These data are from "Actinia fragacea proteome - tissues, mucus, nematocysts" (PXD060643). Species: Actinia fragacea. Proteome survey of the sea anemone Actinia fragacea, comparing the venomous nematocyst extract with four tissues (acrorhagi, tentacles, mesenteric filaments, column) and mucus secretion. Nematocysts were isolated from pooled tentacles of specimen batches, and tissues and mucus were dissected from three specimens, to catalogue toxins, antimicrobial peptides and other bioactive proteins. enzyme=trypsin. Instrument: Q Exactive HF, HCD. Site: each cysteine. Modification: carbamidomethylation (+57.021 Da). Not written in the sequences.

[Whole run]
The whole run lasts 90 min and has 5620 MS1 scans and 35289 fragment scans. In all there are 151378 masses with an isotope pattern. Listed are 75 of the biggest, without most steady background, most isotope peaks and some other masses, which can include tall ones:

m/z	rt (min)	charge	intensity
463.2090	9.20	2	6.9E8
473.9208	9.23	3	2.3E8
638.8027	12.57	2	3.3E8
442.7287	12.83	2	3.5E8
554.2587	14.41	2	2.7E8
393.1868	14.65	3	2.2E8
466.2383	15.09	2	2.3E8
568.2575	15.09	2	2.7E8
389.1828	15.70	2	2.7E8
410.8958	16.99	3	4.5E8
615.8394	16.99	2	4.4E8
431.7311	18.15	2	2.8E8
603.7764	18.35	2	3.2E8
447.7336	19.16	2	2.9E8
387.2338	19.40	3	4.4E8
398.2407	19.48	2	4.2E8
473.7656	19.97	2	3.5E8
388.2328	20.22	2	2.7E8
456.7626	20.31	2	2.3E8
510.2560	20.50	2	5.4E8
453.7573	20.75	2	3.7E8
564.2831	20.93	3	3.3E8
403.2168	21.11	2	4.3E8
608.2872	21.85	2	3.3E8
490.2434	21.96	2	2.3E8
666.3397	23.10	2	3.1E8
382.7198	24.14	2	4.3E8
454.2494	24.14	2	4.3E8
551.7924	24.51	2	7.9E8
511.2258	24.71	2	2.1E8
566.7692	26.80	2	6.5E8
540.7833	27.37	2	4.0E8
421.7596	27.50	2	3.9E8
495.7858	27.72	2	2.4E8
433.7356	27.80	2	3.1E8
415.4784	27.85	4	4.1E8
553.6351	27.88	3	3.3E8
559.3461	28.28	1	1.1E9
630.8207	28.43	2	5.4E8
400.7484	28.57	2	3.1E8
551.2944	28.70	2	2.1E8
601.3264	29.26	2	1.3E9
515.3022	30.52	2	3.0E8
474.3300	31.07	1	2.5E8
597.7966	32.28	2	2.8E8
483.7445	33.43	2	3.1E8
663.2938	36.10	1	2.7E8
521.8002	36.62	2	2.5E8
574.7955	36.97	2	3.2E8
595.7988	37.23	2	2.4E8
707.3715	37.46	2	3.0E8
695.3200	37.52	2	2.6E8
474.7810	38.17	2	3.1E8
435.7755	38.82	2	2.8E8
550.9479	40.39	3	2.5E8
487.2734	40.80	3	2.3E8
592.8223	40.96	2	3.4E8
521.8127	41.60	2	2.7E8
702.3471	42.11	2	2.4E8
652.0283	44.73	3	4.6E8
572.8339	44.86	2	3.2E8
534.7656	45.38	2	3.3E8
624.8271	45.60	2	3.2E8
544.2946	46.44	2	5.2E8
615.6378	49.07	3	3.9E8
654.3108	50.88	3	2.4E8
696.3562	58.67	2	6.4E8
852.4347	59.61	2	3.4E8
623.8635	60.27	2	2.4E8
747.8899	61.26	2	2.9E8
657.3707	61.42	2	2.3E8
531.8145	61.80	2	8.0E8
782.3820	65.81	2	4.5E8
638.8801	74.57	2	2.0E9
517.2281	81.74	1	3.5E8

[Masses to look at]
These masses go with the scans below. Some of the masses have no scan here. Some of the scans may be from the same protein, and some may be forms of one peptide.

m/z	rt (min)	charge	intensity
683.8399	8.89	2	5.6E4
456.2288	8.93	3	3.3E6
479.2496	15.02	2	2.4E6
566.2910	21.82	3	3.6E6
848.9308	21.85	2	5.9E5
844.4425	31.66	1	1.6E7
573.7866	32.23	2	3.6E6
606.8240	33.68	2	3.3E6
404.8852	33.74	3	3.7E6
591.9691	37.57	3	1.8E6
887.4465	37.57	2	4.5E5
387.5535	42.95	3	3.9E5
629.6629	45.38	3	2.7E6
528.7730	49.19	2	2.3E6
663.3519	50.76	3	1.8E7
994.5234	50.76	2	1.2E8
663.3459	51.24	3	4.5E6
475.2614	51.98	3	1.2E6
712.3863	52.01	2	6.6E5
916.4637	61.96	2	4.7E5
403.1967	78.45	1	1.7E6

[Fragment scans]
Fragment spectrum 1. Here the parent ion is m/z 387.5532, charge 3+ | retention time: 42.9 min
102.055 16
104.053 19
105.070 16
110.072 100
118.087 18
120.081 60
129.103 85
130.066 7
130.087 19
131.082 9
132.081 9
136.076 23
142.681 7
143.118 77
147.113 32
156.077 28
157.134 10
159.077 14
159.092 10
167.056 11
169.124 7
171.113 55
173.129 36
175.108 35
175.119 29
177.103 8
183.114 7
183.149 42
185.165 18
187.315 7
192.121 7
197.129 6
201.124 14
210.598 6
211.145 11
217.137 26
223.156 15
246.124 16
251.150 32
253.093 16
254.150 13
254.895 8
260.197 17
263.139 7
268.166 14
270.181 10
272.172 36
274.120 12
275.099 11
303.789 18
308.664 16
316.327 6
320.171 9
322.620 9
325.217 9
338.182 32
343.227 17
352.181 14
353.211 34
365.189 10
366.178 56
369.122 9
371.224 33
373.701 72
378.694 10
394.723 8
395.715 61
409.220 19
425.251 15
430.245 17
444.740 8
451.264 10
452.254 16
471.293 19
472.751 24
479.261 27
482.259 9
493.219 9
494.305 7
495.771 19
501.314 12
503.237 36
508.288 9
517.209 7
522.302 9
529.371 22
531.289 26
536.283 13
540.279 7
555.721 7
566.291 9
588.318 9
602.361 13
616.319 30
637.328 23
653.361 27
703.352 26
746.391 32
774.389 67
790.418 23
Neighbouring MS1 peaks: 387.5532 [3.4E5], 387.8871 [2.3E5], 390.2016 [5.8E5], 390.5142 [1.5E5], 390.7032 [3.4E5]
Likeliest peptide: VASLHLDHLGV
Estimated confidence: near certain
Fragment annotation: 110.072 -> imm H, 118.087 -> y_1, 143.118 -> a_2, 171.113 -> b_2, 175.108 -> y_2, 270.181 -> y_3-H2O, 320.171 -> internal-SLH-H2O, 338.182 -> internal-SLH, 366.178 -> internal-HLD, 371.224 -> b_4, 395.715 -> y_7²⁺, 409.220 -> internal-ASLH, 425.251 -> y_4, 451.264 -> internal-SLHL, 452.254 -> y_8²⁺, 479.261 -> internal-LHLD, 495.771 -> y_9²⁺, 503.237 -> internal-HLDH, 508.288 -> b_5, 531.289 -> y_10²⁺, 540.279 -> y_5, 653.361 -> y_6, 790.418 -> y_7

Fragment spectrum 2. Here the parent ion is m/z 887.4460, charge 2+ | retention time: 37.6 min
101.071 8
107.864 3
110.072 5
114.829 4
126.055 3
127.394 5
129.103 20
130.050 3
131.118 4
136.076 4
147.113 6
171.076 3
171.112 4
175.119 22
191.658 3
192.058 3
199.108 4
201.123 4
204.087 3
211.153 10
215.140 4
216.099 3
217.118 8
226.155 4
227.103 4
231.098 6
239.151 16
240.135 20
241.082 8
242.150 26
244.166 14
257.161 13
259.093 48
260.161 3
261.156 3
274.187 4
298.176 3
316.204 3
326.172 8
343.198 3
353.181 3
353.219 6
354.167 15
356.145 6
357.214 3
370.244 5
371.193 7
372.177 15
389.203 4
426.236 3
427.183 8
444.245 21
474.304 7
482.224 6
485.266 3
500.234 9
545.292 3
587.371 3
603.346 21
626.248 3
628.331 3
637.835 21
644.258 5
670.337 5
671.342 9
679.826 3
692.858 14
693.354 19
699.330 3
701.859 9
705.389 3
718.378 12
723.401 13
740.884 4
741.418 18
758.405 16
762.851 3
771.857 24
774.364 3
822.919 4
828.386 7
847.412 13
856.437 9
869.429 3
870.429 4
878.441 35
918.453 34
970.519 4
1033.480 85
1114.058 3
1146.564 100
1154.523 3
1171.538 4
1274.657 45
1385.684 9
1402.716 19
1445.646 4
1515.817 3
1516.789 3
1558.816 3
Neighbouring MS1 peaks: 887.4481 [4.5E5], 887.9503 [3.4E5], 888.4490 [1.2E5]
Likeliest peptide: EEIQKLDAEDESLVR
Estimated confidence: near certain
Fragment annotation: 101.071 -> imm Q, 175.119 -> y_1, 201.123 -> internal-SL, 231.098 -> a_2, 241.082 -> b_2-H2O, 242.150 -> internal-IQ, 257.161 -> y_2-NH3, 259.093 -> b_2, 274.187 -> y_2, 353.181 -> internal-EIQ-H2O, 354.167 -> b_3-H2O, 357.214 -> internal-KLD, 370.244 -> y_3-NH3, 371.193 -> internal-EIQ, 372.177 -> b_3, 474.304 -> y_4, 482.224 -> b_4-H2O, 500.234 -> b_4, 603.346 -> y_5, 628.331 -> b_5, 637.835 -> y_11²⁺, 692.858 -> y_12-H2O²⁺, 693.354 -> y_12-NH3²⁺, 701.859 -> y_12²⁺, 718.378 -> y_6, 723.401 -> b_6-H2O, 741.418 -> b_6, 758.405 -> y_13²⁺, 822.919 -> y_14²⁺, 847.412 -> y_7, 856.437 -> b_7, 878.441 -> parent-H2O²⁺, 918.453 -> y_8, 1033.480 -> y_9, 1146.564 -> y_10, 1154.523 -> b_10-NH3, 1171.538 -> b_10, 1274.657 -> y_11, 1385.684 -> y_12-NH3, 1402.716 -> y_12, 1515.817 -> y_13

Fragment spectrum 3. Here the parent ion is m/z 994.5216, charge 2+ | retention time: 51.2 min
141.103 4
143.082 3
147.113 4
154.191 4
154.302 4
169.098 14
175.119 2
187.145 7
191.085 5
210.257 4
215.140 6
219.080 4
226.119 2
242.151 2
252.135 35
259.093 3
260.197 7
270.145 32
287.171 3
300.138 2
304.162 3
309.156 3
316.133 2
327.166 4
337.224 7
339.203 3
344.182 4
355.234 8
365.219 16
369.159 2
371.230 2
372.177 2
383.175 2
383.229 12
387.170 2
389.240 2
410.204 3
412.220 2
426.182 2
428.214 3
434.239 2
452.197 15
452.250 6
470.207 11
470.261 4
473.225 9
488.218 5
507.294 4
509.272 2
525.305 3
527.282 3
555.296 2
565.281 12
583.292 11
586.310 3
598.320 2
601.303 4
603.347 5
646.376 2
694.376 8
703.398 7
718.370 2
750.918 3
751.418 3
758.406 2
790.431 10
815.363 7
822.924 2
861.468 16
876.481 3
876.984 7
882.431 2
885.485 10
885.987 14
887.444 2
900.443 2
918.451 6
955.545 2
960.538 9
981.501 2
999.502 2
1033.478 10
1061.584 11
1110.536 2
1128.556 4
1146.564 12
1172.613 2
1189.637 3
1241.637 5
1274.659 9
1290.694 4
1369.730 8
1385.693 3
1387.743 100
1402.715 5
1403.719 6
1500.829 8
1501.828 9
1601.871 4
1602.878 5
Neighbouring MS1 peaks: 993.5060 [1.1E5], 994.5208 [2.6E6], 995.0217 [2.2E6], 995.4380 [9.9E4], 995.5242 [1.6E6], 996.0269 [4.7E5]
Relative to scan 2, the neutral mass is about 214.15 Da heavier. Shared peaks include that scan's y_6, y_8, y_9, y_10, y_11, y_12, y_13²⁺ and y_14²⁺. Moved by the same mass: scan 2's b_10 to 1385.693 (b_12 here).
Likeliest peptide: TLEEIQKLDAEDESLVR
Estimated confidence: very likely
Fragment annotation: 175.119 -> y_1, 187.145 -> a_2, 215.140 -> b_2, 344.182 -> b_3, 473.225 -> b_4, 527.282 -> b_9-NH3²⁺, 586.310 -> b_5, 603.347 -> y_5, 718.370 -> y_6, 758.406 -> y_13²⁺, 822.924 -> y_14²⁺, 887.444 -> y_15²⁺, 900.443 -> y_8-H2O, 918.451 -> y_8, 955.545 -> b_8, 1033.478 -> y_9, 1128.556 -> y_10-H2O, 1146.564 -> y_10, 1274.659 -> y_11, 1385.693 -> b_12, 1402.715 -> y_12, 1403.719 -> y_12+i

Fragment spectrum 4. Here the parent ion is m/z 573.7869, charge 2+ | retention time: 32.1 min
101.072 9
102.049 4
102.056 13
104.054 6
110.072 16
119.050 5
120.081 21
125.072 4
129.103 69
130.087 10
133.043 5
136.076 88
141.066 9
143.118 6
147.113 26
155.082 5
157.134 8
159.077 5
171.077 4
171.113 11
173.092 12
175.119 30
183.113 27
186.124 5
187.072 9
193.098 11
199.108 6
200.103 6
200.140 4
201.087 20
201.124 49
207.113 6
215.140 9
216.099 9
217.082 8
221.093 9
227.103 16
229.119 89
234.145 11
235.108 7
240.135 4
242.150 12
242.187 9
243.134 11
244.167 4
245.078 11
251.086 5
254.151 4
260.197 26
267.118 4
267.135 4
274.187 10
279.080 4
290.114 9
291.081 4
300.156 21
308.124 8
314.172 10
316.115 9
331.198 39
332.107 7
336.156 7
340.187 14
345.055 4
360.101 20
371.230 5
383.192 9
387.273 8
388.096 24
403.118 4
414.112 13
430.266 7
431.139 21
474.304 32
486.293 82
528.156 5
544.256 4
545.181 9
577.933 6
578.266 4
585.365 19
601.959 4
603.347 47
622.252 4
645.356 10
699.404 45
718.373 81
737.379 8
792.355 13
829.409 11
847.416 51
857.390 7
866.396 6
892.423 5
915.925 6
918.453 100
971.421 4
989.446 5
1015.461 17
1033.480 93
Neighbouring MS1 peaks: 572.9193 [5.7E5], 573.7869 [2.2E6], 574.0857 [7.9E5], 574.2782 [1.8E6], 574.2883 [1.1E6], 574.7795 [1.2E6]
Relative to scan 2, the neutral mass is about 627.32 Da lighter. Recurring here: that scan's y_1, y_2, y_4, y_5, y_6, y_7, y_8 and y_9. Moved by the same mass: that scan's b_7 to 229.119 (b_2 here).
Likeliest peptide: LDAEDESLVR
Estimated confidence: near certain
Fragment annotation: 102.056 -> imm E, 175.119 -> y_1, 201.124 -> a_2, 229.119 -> b_2, 274.187 -> y_2, 300.156 -> b_3, 316.115 -> internal-DAE, 332.107 -> internal-DES, 387.273 -> y_3, 431.139 -> internal-DAED, 474.304 -> y_4, 603.347 -> y_5, 718.373 -> y_6, 829.409 -> y_7-H2O, 847.416 -> y_7, 918.453 -> y_8, 1015.461 -> y_9-H2O, 1033.480 -> y_9

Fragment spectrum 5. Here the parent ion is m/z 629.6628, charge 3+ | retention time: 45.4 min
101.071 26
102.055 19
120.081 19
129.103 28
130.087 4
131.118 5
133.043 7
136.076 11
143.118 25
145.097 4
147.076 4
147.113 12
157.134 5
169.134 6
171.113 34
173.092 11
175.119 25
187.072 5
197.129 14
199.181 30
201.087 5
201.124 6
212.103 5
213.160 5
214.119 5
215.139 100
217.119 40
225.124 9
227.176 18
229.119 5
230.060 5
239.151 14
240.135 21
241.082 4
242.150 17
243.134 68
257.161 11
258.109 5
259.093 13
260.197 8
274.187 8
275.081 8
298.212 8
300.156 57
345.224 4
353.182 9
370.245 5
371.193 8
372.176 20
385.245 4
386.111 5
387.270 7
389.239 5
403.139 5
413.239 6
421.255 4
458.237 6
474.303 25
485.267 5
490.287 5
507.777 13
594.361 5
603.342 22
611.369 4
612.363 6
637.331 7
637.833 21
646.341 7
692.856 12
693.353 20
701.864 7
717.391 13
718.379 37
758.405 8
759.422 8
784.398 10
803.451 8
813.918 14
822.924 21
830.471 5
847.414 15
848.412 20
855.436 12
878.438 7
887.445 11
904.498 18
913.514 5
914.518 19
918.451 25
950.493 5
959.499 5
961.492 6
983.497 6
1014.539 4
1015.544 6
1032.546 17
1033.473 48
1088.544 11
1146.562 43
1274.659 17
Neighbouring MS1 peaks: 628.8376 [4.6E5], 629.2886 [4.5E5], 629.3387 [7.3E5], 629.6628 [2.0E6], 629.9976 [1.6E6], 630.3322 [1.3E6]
Against scan 3, the neutral mass is about 101.06 Da lighter. Recurring here: that scan's y_6, y_8, y_9, y_10, y_11, y_13²⁺, y_14²⁺ and y_15²⁺.
Likeliest peptide: LEEIQKLDAEDESLVR
Estimated confidence: near certain
Fragment annotation: 101.071 -> imm Q, 102.055 -> imm E, 173.092 -> internal-AE-CO, 175.119 -> y_1, 187.072 -> internal-DA, 201.087 -> internal-AE, 201.124 -> internal-SL, 213.160 -> internal-LV, 215.139 -> a_2, 225.124 -> b_2-H2O, 229.119 -> internal-LD, 241.082 -> internal-EE-H2O, 242.150 -> internal-IQ, 243.134 -> b_2, 257.161 -> y_2-NH3, 259.093 -> internal-EE, 274.187 -> y_2, 300.156 -> internal-LDA, 353.182 -> internal-EIQ-H2O, 370.245 -> y_3-NH3, 371.193 -> internal-EIQ, 372.176 -> b_3, 387.270 -> y_3, 474.303 -> y_4, 603.342 -> y_5, 637.833 -> y_11²⁺, 692.856 -> y_12-H2O²⁺, 693.353 -> y_12-NH3²⁺, 701.864 -> y_12²⁺, 718.379 -> y_6, 758.405 -> y_13²⁺, 813.918 -> y_14-H2O²⁺, 822.924 -> y_14²⁺, 847.414 -> y_7, 848.412 -> b_15-NH3²⁺, 878.438 -> y_15-H2O²⁺, 887.445 -> y_15²⁺, 918.451 -> y_8, 1033.473 -> y_9, 1146.562 -> y_10, 1274.659 -> y_11

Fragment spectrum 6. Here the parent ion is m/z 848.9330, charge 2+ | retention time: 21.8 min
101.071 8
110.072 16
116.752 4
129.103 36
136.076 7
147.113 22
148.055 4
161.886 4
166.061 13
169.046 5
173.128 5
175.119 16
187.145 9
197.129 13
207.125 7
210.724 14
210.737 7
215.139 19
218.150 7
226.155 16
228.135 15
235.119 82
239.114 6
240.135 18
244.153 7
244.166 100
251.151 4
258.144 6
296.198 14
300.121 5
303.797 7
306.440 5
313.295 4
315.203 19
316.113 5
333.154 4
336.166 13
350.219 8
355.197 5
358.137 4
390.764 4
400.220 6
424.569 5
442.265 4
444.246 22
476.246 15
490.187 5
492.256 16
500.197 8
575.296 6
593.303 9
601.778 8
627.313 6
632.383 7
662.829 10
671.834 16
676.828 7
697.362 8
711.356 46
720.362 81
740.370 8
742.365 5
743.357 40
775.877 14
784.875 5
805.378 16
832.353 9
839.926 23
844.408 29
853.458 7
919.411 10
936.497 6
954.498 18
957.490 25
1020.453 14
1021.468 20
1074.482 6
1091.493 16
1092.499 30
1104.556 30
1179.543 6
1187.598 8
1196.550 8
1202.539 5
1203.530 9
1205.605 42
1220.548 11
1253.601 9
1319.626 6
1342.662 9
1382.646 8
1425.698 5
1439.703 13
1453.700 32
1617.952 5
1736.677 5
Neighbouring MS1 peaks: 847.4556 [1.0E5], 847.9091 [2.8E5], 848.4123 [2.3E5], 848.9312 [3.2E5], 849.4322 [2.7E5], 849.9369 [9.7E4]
Likeliest peptide: KEPHTFLTPSDEAPK
Estimated confidence: near certain
Fragment annotation: 110.072 -> imm H, 129.103 -> y_1-H2O, 147.113 -> y_1, 187.145 -> internal-LT-CO, 197.129 -> internal-LT-H2O, 207.125 -> internal-PH-CO, 215.139 -> internal-LT, 226.155 -> y_2-H2O, 235.119 -> internal-PH, 239.114 -> internal-HT, 240.135 -> b_2-H2O, 244.166 -> y_2, 258.144 -> b_2, 300.121 -> internal-PSD, 315.203 -> y_3, 316.113 -> internal-DEA, 336.166 -> internal-PHT, 355.197 -> b_3, 444.246 -> y_4, 492.256 -> b_4, 500.197 -> internal-PSDEA, 575.296 -> b_5-H2O, 593.303 -> b_5, 627.313 -> b_11²⁺, 662.829 -> y_12-H2O²⁺, 671.834 -> y_12²⁺, 697.362 -> internal-PHTFLT, 711.356 -> y_13-H2O²⁺, 720.362 -> y_13²⁺, 740.370 -> b_6, 743.357 -> y_7, 775.877 -> b_14²⁺, 784.875 -> y_14²⁺, 839.926 -> parent-H2O²⁺, 844.408 -> y_8, 853.458 -> b_7, 936.497 -> b_8-H2O, 954.498 -> b_8, 957.490 -> y_9, 1104.556 -> y_10, 1187.598 -> y_11-H2O, 1205.605 -> y_11, 1253.601 -> b_11, 1342.662 -> y_12, 1382.646 -> b_12, 1425.698 -> a_13, 1439.703 -> y_13, 1453.700 -> b_13

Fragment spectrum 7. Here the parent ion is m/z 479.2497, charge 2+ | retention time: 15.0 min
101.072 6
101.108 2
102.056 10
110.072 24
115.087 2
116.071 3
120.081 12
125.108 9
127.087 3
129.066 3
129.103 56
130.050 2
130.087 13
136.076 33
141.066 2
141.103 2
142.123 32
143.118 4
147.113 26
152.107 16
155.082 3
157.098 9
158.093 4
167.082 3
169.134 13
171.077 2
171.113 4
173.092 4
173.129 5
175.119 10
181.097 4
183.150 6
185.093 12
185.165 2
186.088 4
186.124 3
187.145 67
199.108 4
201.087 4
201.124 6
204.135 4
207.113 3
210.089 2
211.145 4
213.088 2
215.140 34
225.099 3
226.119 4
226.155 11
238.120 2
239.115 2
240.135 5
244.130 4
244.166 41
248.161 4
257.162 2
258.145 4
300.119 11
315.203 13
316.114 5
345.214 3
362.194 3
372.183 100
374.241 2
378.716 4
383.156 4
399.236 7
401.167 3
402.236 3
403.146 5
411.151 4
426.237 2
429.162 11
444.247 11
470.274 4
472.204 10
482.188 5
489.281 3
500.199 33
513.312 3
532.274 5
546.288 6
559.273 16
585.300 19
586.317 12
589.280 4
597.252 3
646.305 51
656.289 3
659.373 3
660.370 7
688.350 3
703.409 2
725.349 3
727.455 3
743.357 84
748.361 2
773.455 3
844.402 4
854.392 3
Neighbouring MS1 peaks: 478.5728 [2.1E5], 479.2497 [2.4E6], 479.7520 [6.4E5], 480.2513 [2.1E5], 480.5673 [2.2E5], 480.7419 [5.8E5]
Relative to scan 6, this peptide measures about 739.37 Da lighter. The peaks in common include scan 6's y_1, y_2, y_3, y_4, y_7 and y_8.
Likeliest peptide: LTPSDEAPK
Estimated confidence: near certain
Fragment annotation: 101.108 -> imm K, 102.056 -> imm E, 129.103 -> y_1-H2O, 130.087 -> y_1-NH3, 147.113 -> y_1, 157.098 -> internal-PS-CO, 167.082 -> internal-PS-H2O, 171.113 -> internal-TP-CO, 173.092 -> internal-EA-CO, 181.097 -> internal-TP-H2O, 185.093 -> internal-PS, 187.145 -> a_2, 199.108 -> internal-TP, 201.087 -> internal-EA, 215.140 -> b_2, 226.155 -> y_2-H2O, 244.166 -> y_2, 300.119 -> internal-PSD, 315.203 -> y_3, 316.114 -> internal-DEA, 372.183 -> y_7²⁺, 401.167 -> internal-TPSD, 403.146 -> internal-SDEA, 426.237 -> y_4-H2O, 429.162 -> internal-PSDE, 444.247 -> y_4, 500.199 -> internal-PSDEA, 559.273 -> y_5, 597.252 -> internal-PSDEAP, 646.305 -> y_6, 725.349 -> y_7-H2O, 743.357 -> y_7, 844.402 -> y_8

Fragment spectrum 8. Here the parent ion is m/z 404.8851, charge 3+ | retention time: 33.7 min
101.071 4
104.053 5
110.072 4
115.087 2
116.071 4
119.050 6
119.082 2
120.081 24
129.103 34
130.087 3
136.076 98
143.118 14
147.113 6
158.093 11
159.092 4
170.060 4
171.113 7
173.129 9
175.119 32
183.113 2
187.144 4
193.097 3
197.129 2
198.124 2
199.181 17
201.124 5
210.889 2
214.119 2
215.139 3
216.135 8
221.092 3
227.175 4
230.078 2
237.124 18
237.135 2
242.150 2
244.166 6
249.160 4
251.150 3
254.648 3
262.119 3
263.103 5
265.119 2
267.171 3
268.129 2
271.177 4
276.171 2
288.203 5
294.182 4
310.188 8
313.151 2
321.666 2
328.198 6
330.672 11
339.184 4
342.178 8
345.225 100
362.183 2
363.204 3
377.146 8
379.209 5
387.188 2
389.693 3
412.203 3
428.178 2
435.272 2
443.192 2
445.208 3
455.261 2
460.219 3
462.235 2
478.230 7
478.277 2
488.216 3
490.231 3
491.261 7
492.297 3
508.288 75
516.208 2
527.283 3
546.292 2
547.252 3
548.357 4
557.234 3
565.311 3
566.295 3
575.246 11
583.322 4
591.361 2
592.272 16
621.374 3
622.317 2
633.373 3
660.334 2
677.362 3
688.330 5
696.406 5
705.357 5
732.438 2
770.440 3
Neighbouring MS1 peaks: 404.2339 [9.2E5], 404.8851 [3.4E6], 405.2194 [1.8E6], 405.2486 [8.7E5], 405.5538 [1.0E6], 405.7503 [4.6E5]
Likeliest peptide: SKFDNLYGIR
Estimated confidence: near certain
Fragment annotation: 120.081 -> imm F, 136.076 -> imm Y, 143.118 -> internal-GI-CO, 158.093 -> y_1-NH3, 171.113 -> internal-GI, 175.119 -> y_1, 193.097 -> internal-YG-CO, 198.124 -> b_2-H2O, 216.135 -> b_2, 221.092 -> internal-YG, 230.078 -> internal-DN, 254.648 -> y_4²⁺, 263.103 -> internal-FD, 271.177 -> y_2-NH3, 276.171 -> internal-KF, 288.203 -> y_2, 328.198 -> y_3-NH3, 345.225 -> y_3, 363.204 -> b_3, 377.146 -> internal-FDN, 460.219 -> b_4-H2O, 478.230 -> b_4, 490.231 -> internal-FDNL, 491.261 -> y_4-NH3, 508.288 -> y_4, 575.246 -> b_5-NH3, 592.272 -> b_5, 621.374 -> y_5, 677.362 -> a_6, 688.330 -> b_6-NH3, 705.357 -> b_6

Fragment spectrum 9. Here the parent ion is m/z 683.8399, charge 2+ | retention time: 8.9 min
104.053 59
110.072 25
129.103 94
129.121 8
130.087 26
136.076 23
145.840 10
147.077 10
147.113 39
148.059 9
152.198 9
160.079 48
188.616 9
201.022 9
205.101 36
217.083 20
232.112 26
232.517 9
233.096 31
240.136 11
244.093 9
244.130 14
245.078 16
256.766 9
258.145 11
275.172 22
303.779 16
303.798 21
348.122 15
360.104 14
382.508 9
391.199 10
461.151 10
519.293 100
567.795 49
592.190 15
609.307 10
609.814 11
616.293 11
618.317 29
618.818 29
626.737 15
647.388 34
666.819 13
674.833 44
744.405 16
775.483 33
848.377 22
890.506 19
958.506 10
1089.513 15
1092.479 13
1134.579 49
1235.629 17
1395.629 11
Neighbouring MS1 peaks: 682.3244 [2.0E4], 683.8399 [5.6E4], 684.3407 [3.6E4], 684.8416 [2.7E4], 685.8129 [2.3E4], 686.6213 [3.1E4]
Likeliest peptide: MTDEDKKPFQK
Estimated confidence: near certain
Fragment annotation: 104.053 -> imm M, 129.103 -> y_1-H2O, 130.087 -> y_1-NH3, 147.113 -> y_1, 205.101 -> a_2, 217.083 -> internal-TD, 233.096 -> b_2, 244.130 -> internal-DK, 245.078 -> internal-DE, 258.145 -> y_2-NH3, 275.172 -> y_2, 348.122 -> b_3, 360.104 -> internal-DED, 461.151 -> internal-TDED, 519.293 -> y_4, 567.795 -> y_9²⁺, 592.190 -> b_5, 609.307 -> y_10-H2O²⁺, 609.814 -> y_10-H2O²⁺+i, 618.317 -> y_10²⁺, 618.818 -> y_10²⁺+i, 647.388 -> y_5, 674.833 -> parent-H2O²⁺, 775.483 -> y_6, 848.377 -> b_7, 890.506 -> y_7, 1134.579 -> y_9, 1235.629 -> y_10

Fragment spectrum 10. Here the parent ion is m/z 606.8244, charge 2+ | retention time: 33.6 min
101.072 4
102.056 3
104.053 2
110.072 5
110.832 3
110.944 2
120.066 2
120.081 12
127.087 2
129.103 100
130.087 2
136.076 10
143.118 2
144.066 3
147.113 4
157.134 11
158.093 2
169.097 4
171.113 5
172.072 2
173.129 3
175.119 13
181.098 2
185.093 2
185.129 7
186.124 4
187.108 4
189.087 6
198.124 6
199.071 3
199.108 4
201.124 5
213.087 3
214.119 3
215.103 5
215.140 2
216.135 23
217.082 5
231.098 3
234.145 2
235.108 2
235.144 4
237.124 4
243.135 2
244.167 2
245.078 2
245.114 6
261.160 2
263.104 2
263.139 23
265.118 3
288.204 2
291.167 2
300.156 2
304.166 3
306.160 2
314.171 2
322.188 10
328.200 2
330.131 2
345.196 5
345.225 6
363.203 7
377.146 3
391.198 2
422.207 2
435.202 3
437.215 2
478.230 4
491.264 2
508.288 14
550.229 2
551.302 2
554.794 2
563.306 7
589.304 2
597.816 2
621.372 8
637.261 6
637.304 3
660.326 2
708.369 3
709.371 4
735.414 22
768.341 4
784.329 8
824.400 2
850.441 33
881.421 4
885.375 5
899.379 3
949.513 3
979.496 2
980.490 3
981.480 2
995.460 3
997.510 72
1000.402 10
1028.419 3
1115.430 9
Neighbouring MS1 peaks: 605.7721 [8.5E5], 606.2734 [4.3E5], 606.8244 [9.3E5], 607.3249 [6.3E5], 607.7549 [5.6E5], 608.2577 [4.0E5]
Same neutral mass as scan 8, in a different charge state and at about the same time. Shared peaks include scan 8's b_2, b_3, b_4, y_1, y_2, y_3, y_4 and y_5.
Likeliest peptide: SKFDNLYGIR
Estimated confidence: near certain
Fragment annotation: 120.081 -> imm F, 136.076 -> imm Y, 143.118 -> internal-GI-CO, 158.093 -> y_1-NH3, 171.113 -> internal-GI, 175.119 -> y_1, 198.124 -> b_2-H2O, 199.108 -> b_2-NH3, 216.135 -> b_2, 235.108 -> internal-FD-CO, 263.104 -> internal-FD, 288.204 -> y_2, 328.200 -> y_3-NH3, 345.196 -> b_3-H2O, 345.225 -> y_3, 363.203 -> b_3, 377.146 -> internal-FDN, 391.198 -> internal-KFD, 478.230 -> b_4, 491.264 -> y_4-NH3, 508.288 -> y_4, 554.794 -> y_9-NH3²⁺, 563.306 -> y_9²⁺, 597.816 -> parent-H2O²⁺, 621.372 -> y_5, 735.414 -> y_6, 850.441 -> y_7, 979.496 -> y_8-H2O, 980.490 -> y_8-NH3, 997.510 -> y_8
Apparently also in the isolation window: AIEMMGGTMGSK [z=2] - 147.113 -> y_1, 185.129 -> b_2, 234.145 -> y_2, 291.167 -> y_3, 314.171 -> b_3, 422.207 -> y_4, 768.341 -> y_8, 899.379 -> y_9, 1028.419 -> y_10

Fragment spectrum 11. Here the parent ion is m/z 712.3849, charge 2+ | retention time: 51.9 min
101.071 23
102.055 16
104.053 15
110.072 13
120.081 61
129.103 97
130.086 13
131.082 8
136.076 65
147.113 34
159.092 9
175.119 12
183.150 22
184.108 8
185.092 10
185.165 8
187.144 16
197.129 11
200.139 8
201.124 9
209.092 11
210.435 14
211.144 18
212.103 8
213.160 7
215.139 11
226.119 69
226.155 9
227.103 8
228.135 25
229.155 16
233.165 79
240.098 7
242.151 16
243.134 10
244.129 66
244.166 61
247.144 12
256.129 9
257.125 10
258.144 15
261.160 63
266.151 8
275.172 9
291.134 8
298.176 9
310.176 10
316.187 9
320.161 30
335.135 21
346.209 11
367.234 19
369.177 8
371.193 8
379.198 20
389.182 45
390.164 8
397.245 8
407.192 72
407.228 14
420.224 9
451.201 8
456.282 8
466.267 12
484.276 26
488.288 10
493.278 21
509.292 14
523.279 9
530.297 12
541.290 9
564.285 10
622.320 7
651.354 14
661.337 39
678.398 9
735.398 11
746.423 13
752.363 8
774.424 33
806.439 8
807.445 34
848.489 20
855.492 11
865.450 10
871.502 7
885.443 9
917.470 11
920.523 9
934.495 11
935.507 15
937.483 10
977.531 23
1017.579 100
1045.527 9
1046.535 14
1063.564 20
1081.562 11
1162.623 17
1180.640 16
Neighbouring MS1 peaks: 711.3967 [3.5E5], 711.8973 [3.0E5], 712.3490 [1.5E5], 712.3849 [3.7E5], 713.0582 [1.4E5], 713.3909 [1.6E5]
Likeliest peptide: DKYPIGVYMLPK
Estimated confidence: near certain
Fragment annotation: 104.053 -> imm M, 129.103 -> y_1-H2O, 130.086 -> y_1-NH3, 136.076 -> imm Y, 147.113 -> y_1, 226.119 -> b_2-H2O, 226.155 -> y_2-H2O, 227.103 -> b_2-NH3, 244.129 -> b_2, 244.166 -> y_2, 320.161 -> internal-GVY, 367.234 -> internal-PIGV, 379.198 -> a_3, 389.182 -> b_3-H2O, 390.164 -> b_3-NH3, 407.192 -> b_3, 451.201 -> internal-GVYM, 488.288 -> y_4, 509.292 -> y_9²⁺, 530.297 -> internal-PIGVY, 651.354 -> y_5, 661.337 -> internal-PIGVYM, 807.445 -> y_7, 920.523 -> y_8, 1017.579 -> y_9, 1180.640 -> y_10

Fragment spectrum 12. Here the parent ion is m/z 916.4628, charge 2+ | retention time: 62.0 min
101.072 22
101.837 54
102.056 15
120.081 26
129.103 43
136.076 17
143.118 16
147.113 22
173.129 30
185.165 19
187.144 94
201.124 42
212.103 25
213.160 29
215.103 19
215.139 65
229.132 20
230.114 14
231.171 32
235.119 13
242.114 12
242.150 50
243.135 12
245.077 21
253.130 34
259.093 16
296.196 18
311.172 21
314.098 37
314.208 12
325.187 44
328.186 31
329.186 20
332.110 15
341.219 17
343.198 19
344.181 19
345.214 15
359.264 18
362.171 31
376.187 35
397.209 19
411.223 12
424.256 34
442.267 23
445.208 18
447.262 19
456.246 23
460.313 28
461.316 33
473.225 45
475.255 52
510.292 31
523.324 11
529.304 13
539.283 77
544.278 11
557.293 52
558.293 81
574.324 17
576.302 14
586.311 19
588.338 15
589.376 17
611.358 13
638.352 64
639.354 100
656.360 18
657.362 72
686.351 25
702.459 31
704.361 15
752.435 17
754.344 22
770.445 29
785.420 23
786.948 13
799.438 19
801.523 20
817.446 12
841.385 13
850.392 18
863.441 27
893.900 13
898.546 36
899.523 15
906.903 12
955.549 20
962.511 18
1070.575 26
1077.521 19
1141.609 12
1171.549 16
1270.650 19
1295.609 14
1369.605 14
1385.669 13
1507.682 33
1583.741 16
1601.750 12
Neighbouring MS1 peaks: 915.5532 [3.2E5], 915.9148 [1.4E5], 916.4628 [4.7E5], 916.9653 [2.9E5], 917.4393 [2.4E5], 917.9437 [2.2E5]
Compared with scan 3, this peptide measures about 156.12 Da lighter. Shared peaks include scan 3's b_2, b_3, b_4, b_5, b_8 and b_12.
Likeliest peptide: TLEEIQKLDAEDESLV
Estimated confidence: very likely
Fragment annotation: 101.072 -> imm Q, 102.056 -> imm E, 187.144 -> a_2, 213.160 -> y_2-H2O, 215.139 -> b_2, 231.171 -> y_2, 344.181 -> b_3, 473.225 -> b_4, 586.311 -> b_5, 955.549 -> b_8, 1070.575 -> b_9, 1141.609 -> b_10, 1270.650 -> b_11, 1385.669 -> b_12, 1583.741 -> b_14-H2O, 1601.750 -> b_14

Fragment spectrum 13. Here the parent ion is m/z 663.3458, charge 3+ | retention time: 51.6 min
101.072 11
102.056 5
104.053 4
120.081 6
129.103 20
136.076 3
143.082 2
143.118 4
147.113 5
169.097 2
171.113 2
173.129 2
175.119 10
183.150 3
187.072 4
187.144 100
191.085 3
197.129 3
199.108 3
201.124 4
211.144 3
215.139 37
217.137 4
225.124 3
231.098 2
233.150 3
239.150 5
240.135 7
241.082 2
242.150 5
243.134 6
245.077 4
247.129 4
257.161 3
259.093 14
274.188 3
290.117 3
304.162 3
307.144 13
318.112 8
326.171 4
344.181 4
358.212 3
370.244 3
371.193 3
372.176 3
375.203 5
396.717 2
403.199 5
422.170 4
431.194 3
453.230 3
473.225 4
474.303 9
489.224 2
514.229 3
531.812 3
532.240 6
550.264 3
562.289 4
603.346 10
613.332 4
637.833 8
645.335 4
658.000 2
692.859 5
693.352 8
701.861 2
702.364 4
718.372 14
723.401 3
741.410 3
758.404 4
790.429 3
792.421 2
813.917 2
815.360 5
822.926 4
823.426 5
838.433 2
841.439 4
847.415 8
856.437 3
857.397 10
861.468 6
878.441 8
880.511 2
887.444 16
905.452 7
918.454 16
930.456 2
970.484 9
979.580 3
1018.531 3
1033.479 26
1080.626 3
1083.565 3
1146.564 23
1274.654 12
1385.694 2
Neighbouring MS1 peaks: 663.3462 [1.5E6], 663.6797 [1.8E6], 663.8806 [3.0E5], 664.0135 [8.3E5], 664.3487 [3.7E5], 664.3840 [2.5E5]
The same neutral mass as scan 3, at another charge and at about the same time. The peaks in common include that scan's y_6, y_8, y_9, y_10, y_11, y_13²⁺, y_14²⁺ and y_15²⁺.
Likeliest peptide: TLEEIQKLDAEDESLVR
Estimated confidence: near certain
Fragment annotation: 101.072 -> imm Q, 102.056 -> imm E, 173.129 -> internal-SL-CO, 175.119 -> y_1, 187.072 -> internal-DA, 187.144 -> a_2, 197.129 -> b_2-H2O, 201.124 -> internal-SL, 215.139 -> b_2, 225.124 -> internal-LE-H2O, 231.098 -> internal-EE-CO, 241.082 -> internal-EE-H2O, 242.150 -> internal-IQ, 243.134 -> internal-LE, 245.077 -> internal-ED, 257.161 -> y_2-NH3, 259.093 -> internal-EE, 274.188 -> y_2, 326.171 -> b_3-H2O, 344.181 -> b_3, 370.244 -> y_3-NH3, 371.193 -> internal-EIQ, 372.176 -> internal-LEE, 473.225 -> b_4, 474.303 -> y_4, 603.346 -> y_5, 637.833 -> y_11²⁺, 692.859 -> y_12-H2O²⁺, 701.861 -> y_12²⁺, 718.372 -> y_6, 758.404 -> y_13²⁺, 813.917 -> y_14-H2O²⁺, 822.926 -> y_14²⁺, 823.426 -> y_14²⁺+i, 847.415 -> y_7, 878.441 -> y_15-H2O²⁺, 887.444 -> y_15²⁺, 918.454 -> y_8, 1033.479 -> y_9, 1146.564 -> y_10, 1274.654 -> y_11

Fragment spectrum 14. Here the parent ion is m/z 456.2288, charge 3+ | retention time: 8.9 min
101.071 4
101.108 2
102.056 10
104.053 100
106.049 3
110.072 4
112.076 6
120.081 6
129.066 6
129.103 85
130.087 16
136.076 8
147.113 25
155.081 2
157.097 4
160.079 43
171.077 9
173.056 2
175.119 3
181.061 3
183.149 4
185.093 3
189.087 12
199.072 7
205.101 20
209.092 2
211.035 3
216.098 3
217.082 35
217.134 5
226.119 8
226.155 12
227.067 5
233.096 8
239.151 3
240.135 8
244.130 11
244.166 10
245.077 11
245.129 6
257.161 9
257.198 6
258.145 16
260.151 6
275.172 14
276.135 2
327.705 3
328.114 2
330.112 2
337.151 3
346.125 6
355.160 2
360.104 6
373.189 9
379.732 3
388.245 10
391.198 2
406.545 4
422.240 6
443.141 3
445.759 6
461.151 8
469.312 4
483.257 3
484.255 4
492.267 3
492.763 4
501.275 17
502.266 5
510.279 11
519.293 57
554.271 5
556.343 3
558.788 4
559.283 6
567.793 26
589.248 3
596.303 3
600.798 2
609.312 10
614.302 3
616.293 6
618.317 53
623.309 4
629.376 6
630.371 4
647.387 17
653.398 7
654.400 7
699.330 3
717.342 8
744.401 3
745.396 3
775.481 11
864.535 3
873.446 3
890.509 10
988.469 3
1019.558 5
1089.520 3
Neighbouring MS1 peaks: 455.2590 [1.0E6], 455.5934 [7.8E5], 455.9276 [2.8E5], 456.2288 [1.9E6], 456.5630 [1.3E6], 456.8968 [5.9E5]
The same neutral mass as scan 9, in a different charge state and at about the same time. The peaks in common include scan 9's y_1, y_2, y_4, y_5, y_6, y_7, y_9²⁺ and y_10²⁺.
Likeliest peptide: MTDEDKKPFQK
Estimated confidence: near certain
Fragment annotation: 101.071 -> imm Q, 101.108 -> imm K, 102.056 -> imm E, 104.053 -> imm M, 120.081 -> imm F, 129.103 -> y_1-H2O, 130.087 -> y_1-NH3, 147.113 -> y_1, 189.087 -> internal-TD-CO, 199.072 -> internal-TD-H2O, 205.101 -> a_2, 217.082 -> internal-TD, 217.134 -> internal-PF-CO, 226.155 -> internal-KP, 227.067 -> internal-DE-H2O, 233.096 -> b_2, 244.130 -> internal-DK, 245.077 -> internal-DE, 245.129 -> internal-PF, 257.161 -> y_2-H2O, 257.198 -> internal-KK, 258.145 -> y_2-NH3, 260.151 -> y_4²⁺, 275.172 -> y_2, 276.135 -> internal-FQ, 328.114 -> internal-TDE-H2O, 330.112 -> b_3-H2O, 346.125 -> internal-TDE, 360.104 -> internal-DED, 373.189 -> internal-PFQ, 379.732 -> y_6-NH3²⁺, 388.245 -> y_6²⁺, 422.240 -> y_3, 445.759 -> y_7²⁺, 461.151 -> internal-TDED, 501.275 -> y_8-H2O²⁺, 502.266 -> y_4-NH3, 510.279 -> y_8²⁺, 519.293 -> y_4, 558.788 -> y_9-H2O²⁺, 559.283 -> y_9-NH3²⁺, 567.793 -> y_9²⁺, 609.312 -> y_10-H2O²⁺, 618.317 -> y_10²⁺, 647.387 -> y_5, 775.481 -> y_6, 890.509 -> y_7, 1019.558 -> y_8

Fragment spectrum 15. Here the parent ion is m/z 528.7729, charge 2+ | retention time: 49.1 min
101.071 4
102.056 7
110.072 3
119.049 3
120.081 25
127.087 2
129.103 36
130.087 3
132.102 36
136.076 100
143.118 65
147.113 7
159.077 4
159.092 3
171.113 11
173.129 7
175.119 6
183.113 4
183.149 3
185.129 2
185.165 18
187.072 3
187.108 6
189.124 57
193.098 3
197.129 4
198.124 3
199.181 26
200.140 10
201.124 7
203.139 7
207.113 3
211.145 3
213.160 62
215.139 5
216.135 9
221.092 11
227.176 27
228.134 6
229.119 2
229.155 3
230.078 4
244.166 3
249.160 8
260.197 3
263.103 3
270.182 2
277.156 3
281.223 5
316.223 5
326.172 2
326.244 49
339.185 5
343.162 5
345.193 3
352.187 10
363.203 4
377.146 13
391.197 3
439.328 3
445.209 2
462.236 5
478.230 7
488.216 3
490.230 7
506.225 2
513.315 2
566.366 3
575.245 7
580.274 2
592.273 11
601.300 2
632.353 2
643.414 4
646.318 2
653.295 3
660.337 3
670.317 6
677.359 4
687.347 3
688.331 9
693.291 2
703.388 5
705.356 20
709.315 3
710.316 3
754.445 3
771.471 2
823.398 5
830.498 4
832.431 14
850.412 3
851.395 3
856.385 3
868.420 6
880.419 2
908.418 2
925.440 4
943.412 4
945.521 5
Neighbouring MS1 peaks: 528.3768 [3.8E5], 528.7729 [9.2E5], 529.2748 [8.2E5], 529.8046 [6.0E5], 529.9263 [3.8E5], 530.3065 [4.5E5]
Compared with scan 8, this peptide measures about 156.10 Da lighter. The peaks in common include scan 8's b_2, b_3, b_4, b_5 and b_6. Moved by the same mass: scan 8's y_2 to 132.102 (y_1 here), y_3 to 189.124 (y_2 here), y_4 to 352.187 (y_3 here).
Likeliest peptide: SKFDNLYGI
Estimated confidence: near certain
Fragment annotation: 120.081 -> imm F, 132.102 -> y_1, 136.076 -> imm Y, 171.113 -> y_2-H2O, 189.124 -> y_2, 198.124 -> b_2-H2O, 216.135 -> b_2, 343.162 -> internal-DNL, 345.193 -> b_3-H2O, 352.187 -> y_3, 363.203 -> b_3, 377.146 -> internal-FDN, 391.197 -> internal-KFD, 478.230 -> b_4, 490.230 -> internal-FDNL, 506.225 -> internal-DNLY, 575.245 -> b_5-NH3, 592.273 -> b_5, 677.359 -> a_6, 687.347 -> b_6-H2O, 688.331 -> b_6-NH3, 705.356 -> b_6, 823.398 -> y_7-H2O, 850.412 -> b_7-H2O, 851.395 -> b_7-NH3, 868.420 -> b_7, 908.418 -> b_8-NH3, 925.440 -> b_8

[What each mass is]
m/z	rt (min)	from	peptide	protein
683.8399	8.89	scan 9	MTDEDKKPFQK	High mobility group protein B1-like isoform X1 (A0A6P8HBL0)
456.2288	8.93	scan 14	MTDEDKKPFQK	High mobility group protein B1-like isoform X1 (A0A6P8HBL0)
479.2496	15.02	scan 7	LTPSDEAPK	Rho GDP-dissociation inhibitor 3 (A0A6P8HUR1)
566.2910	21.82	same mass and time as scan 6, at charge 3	KEPHTFLTPSDEAPK	Rho GDP-dissociation inhibitor 3 (A0A6P8HUR1)
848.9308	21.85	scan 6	KEPHTFLTPSDEAPK	Rho GDP-dissociation inhibitor 3 (A0A6P8HUR1)
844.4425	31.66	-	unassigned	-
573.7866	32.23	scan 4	LDAEDESLVR	Rho GDP-dissociation inhibitor 3 (A0A6P8HUR1)
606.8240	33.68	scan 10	SKFDNLYGIR	Adenosylhomocysteinase (A0A6P8I4X0)
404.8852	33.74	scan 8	SKFDNLYGIR	Adenosylhomocysteinase (A0A6P8I4X0)
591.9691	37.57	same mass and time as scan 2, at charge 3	EEIQKLDAEDESLVR	Rho GDP-dissociation inhibitor 3 (A0A6P8HUR1)
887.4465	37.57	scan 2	EEIQKLDAEDESLVR	Rho GDP-dissociation inhibitor 3 (A0A6P8HUR1)
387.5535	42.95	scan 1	VASLHLDHLGV	Adenosylhomocysteinase (A0A6P8I4X0)
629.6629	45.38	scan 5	LEEIQKLDAEDESLVR	Rho GDP-dissociation inhibitor 3 (A0A6P8HUR1)
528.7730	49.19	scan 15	SKFDNLYGI	Adenosylhomocysteinase (A0A6P8I4X0)
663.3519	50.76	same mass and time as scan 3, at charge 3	TLEEIQKLDAEDESLVR	Rho GDP-dissociation inhibitor 3 (A0A6P8HUR1)
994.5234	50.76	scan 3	TLEEIQKLDAEDESLVR	Rho GDP-dissociation inhibitor 3 (A0A6P8HUR1)
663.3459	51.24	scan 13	TLEEIQKLDAEDESLVR	Rho GDP-dissociation inhibitor 3 (A0A6P8HUR1)
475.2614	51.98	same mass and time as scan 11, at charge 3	DKYPIGVYMLPK	Adenosylhomocysteinase (A0A6P8I4X0)
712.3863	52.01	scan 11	DKYPIGVYMLPK	Adenosylhomocysteinase (A0A6P8I4X0)
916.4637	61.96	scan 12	TLEEIQKLDAEDESLV	Rho GDP-dissociation inhibitor 3 (A0A6P8HUR1)
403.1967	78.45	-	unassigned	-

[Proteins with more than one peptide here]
- Scans 1, 8, 10, 11 and 15: 4 peptides of Adenosylhomocysteinase (LOC116299112, A0A6P8I4X0, Actinia tenebrosa). These scans cover residues 190-199, 379-390 and 396-406 of its 434 residues.
- Scans 2, 3, 4, 5, 6, 7, 12 and 13: 7 peptides of Rho GDP-dissociation inhibitor 3 (LOC116295375, A0A6P8HUR1, Actinia tenebrosa). These scans cover residues 30-46 and 148-162 of its 198 residues.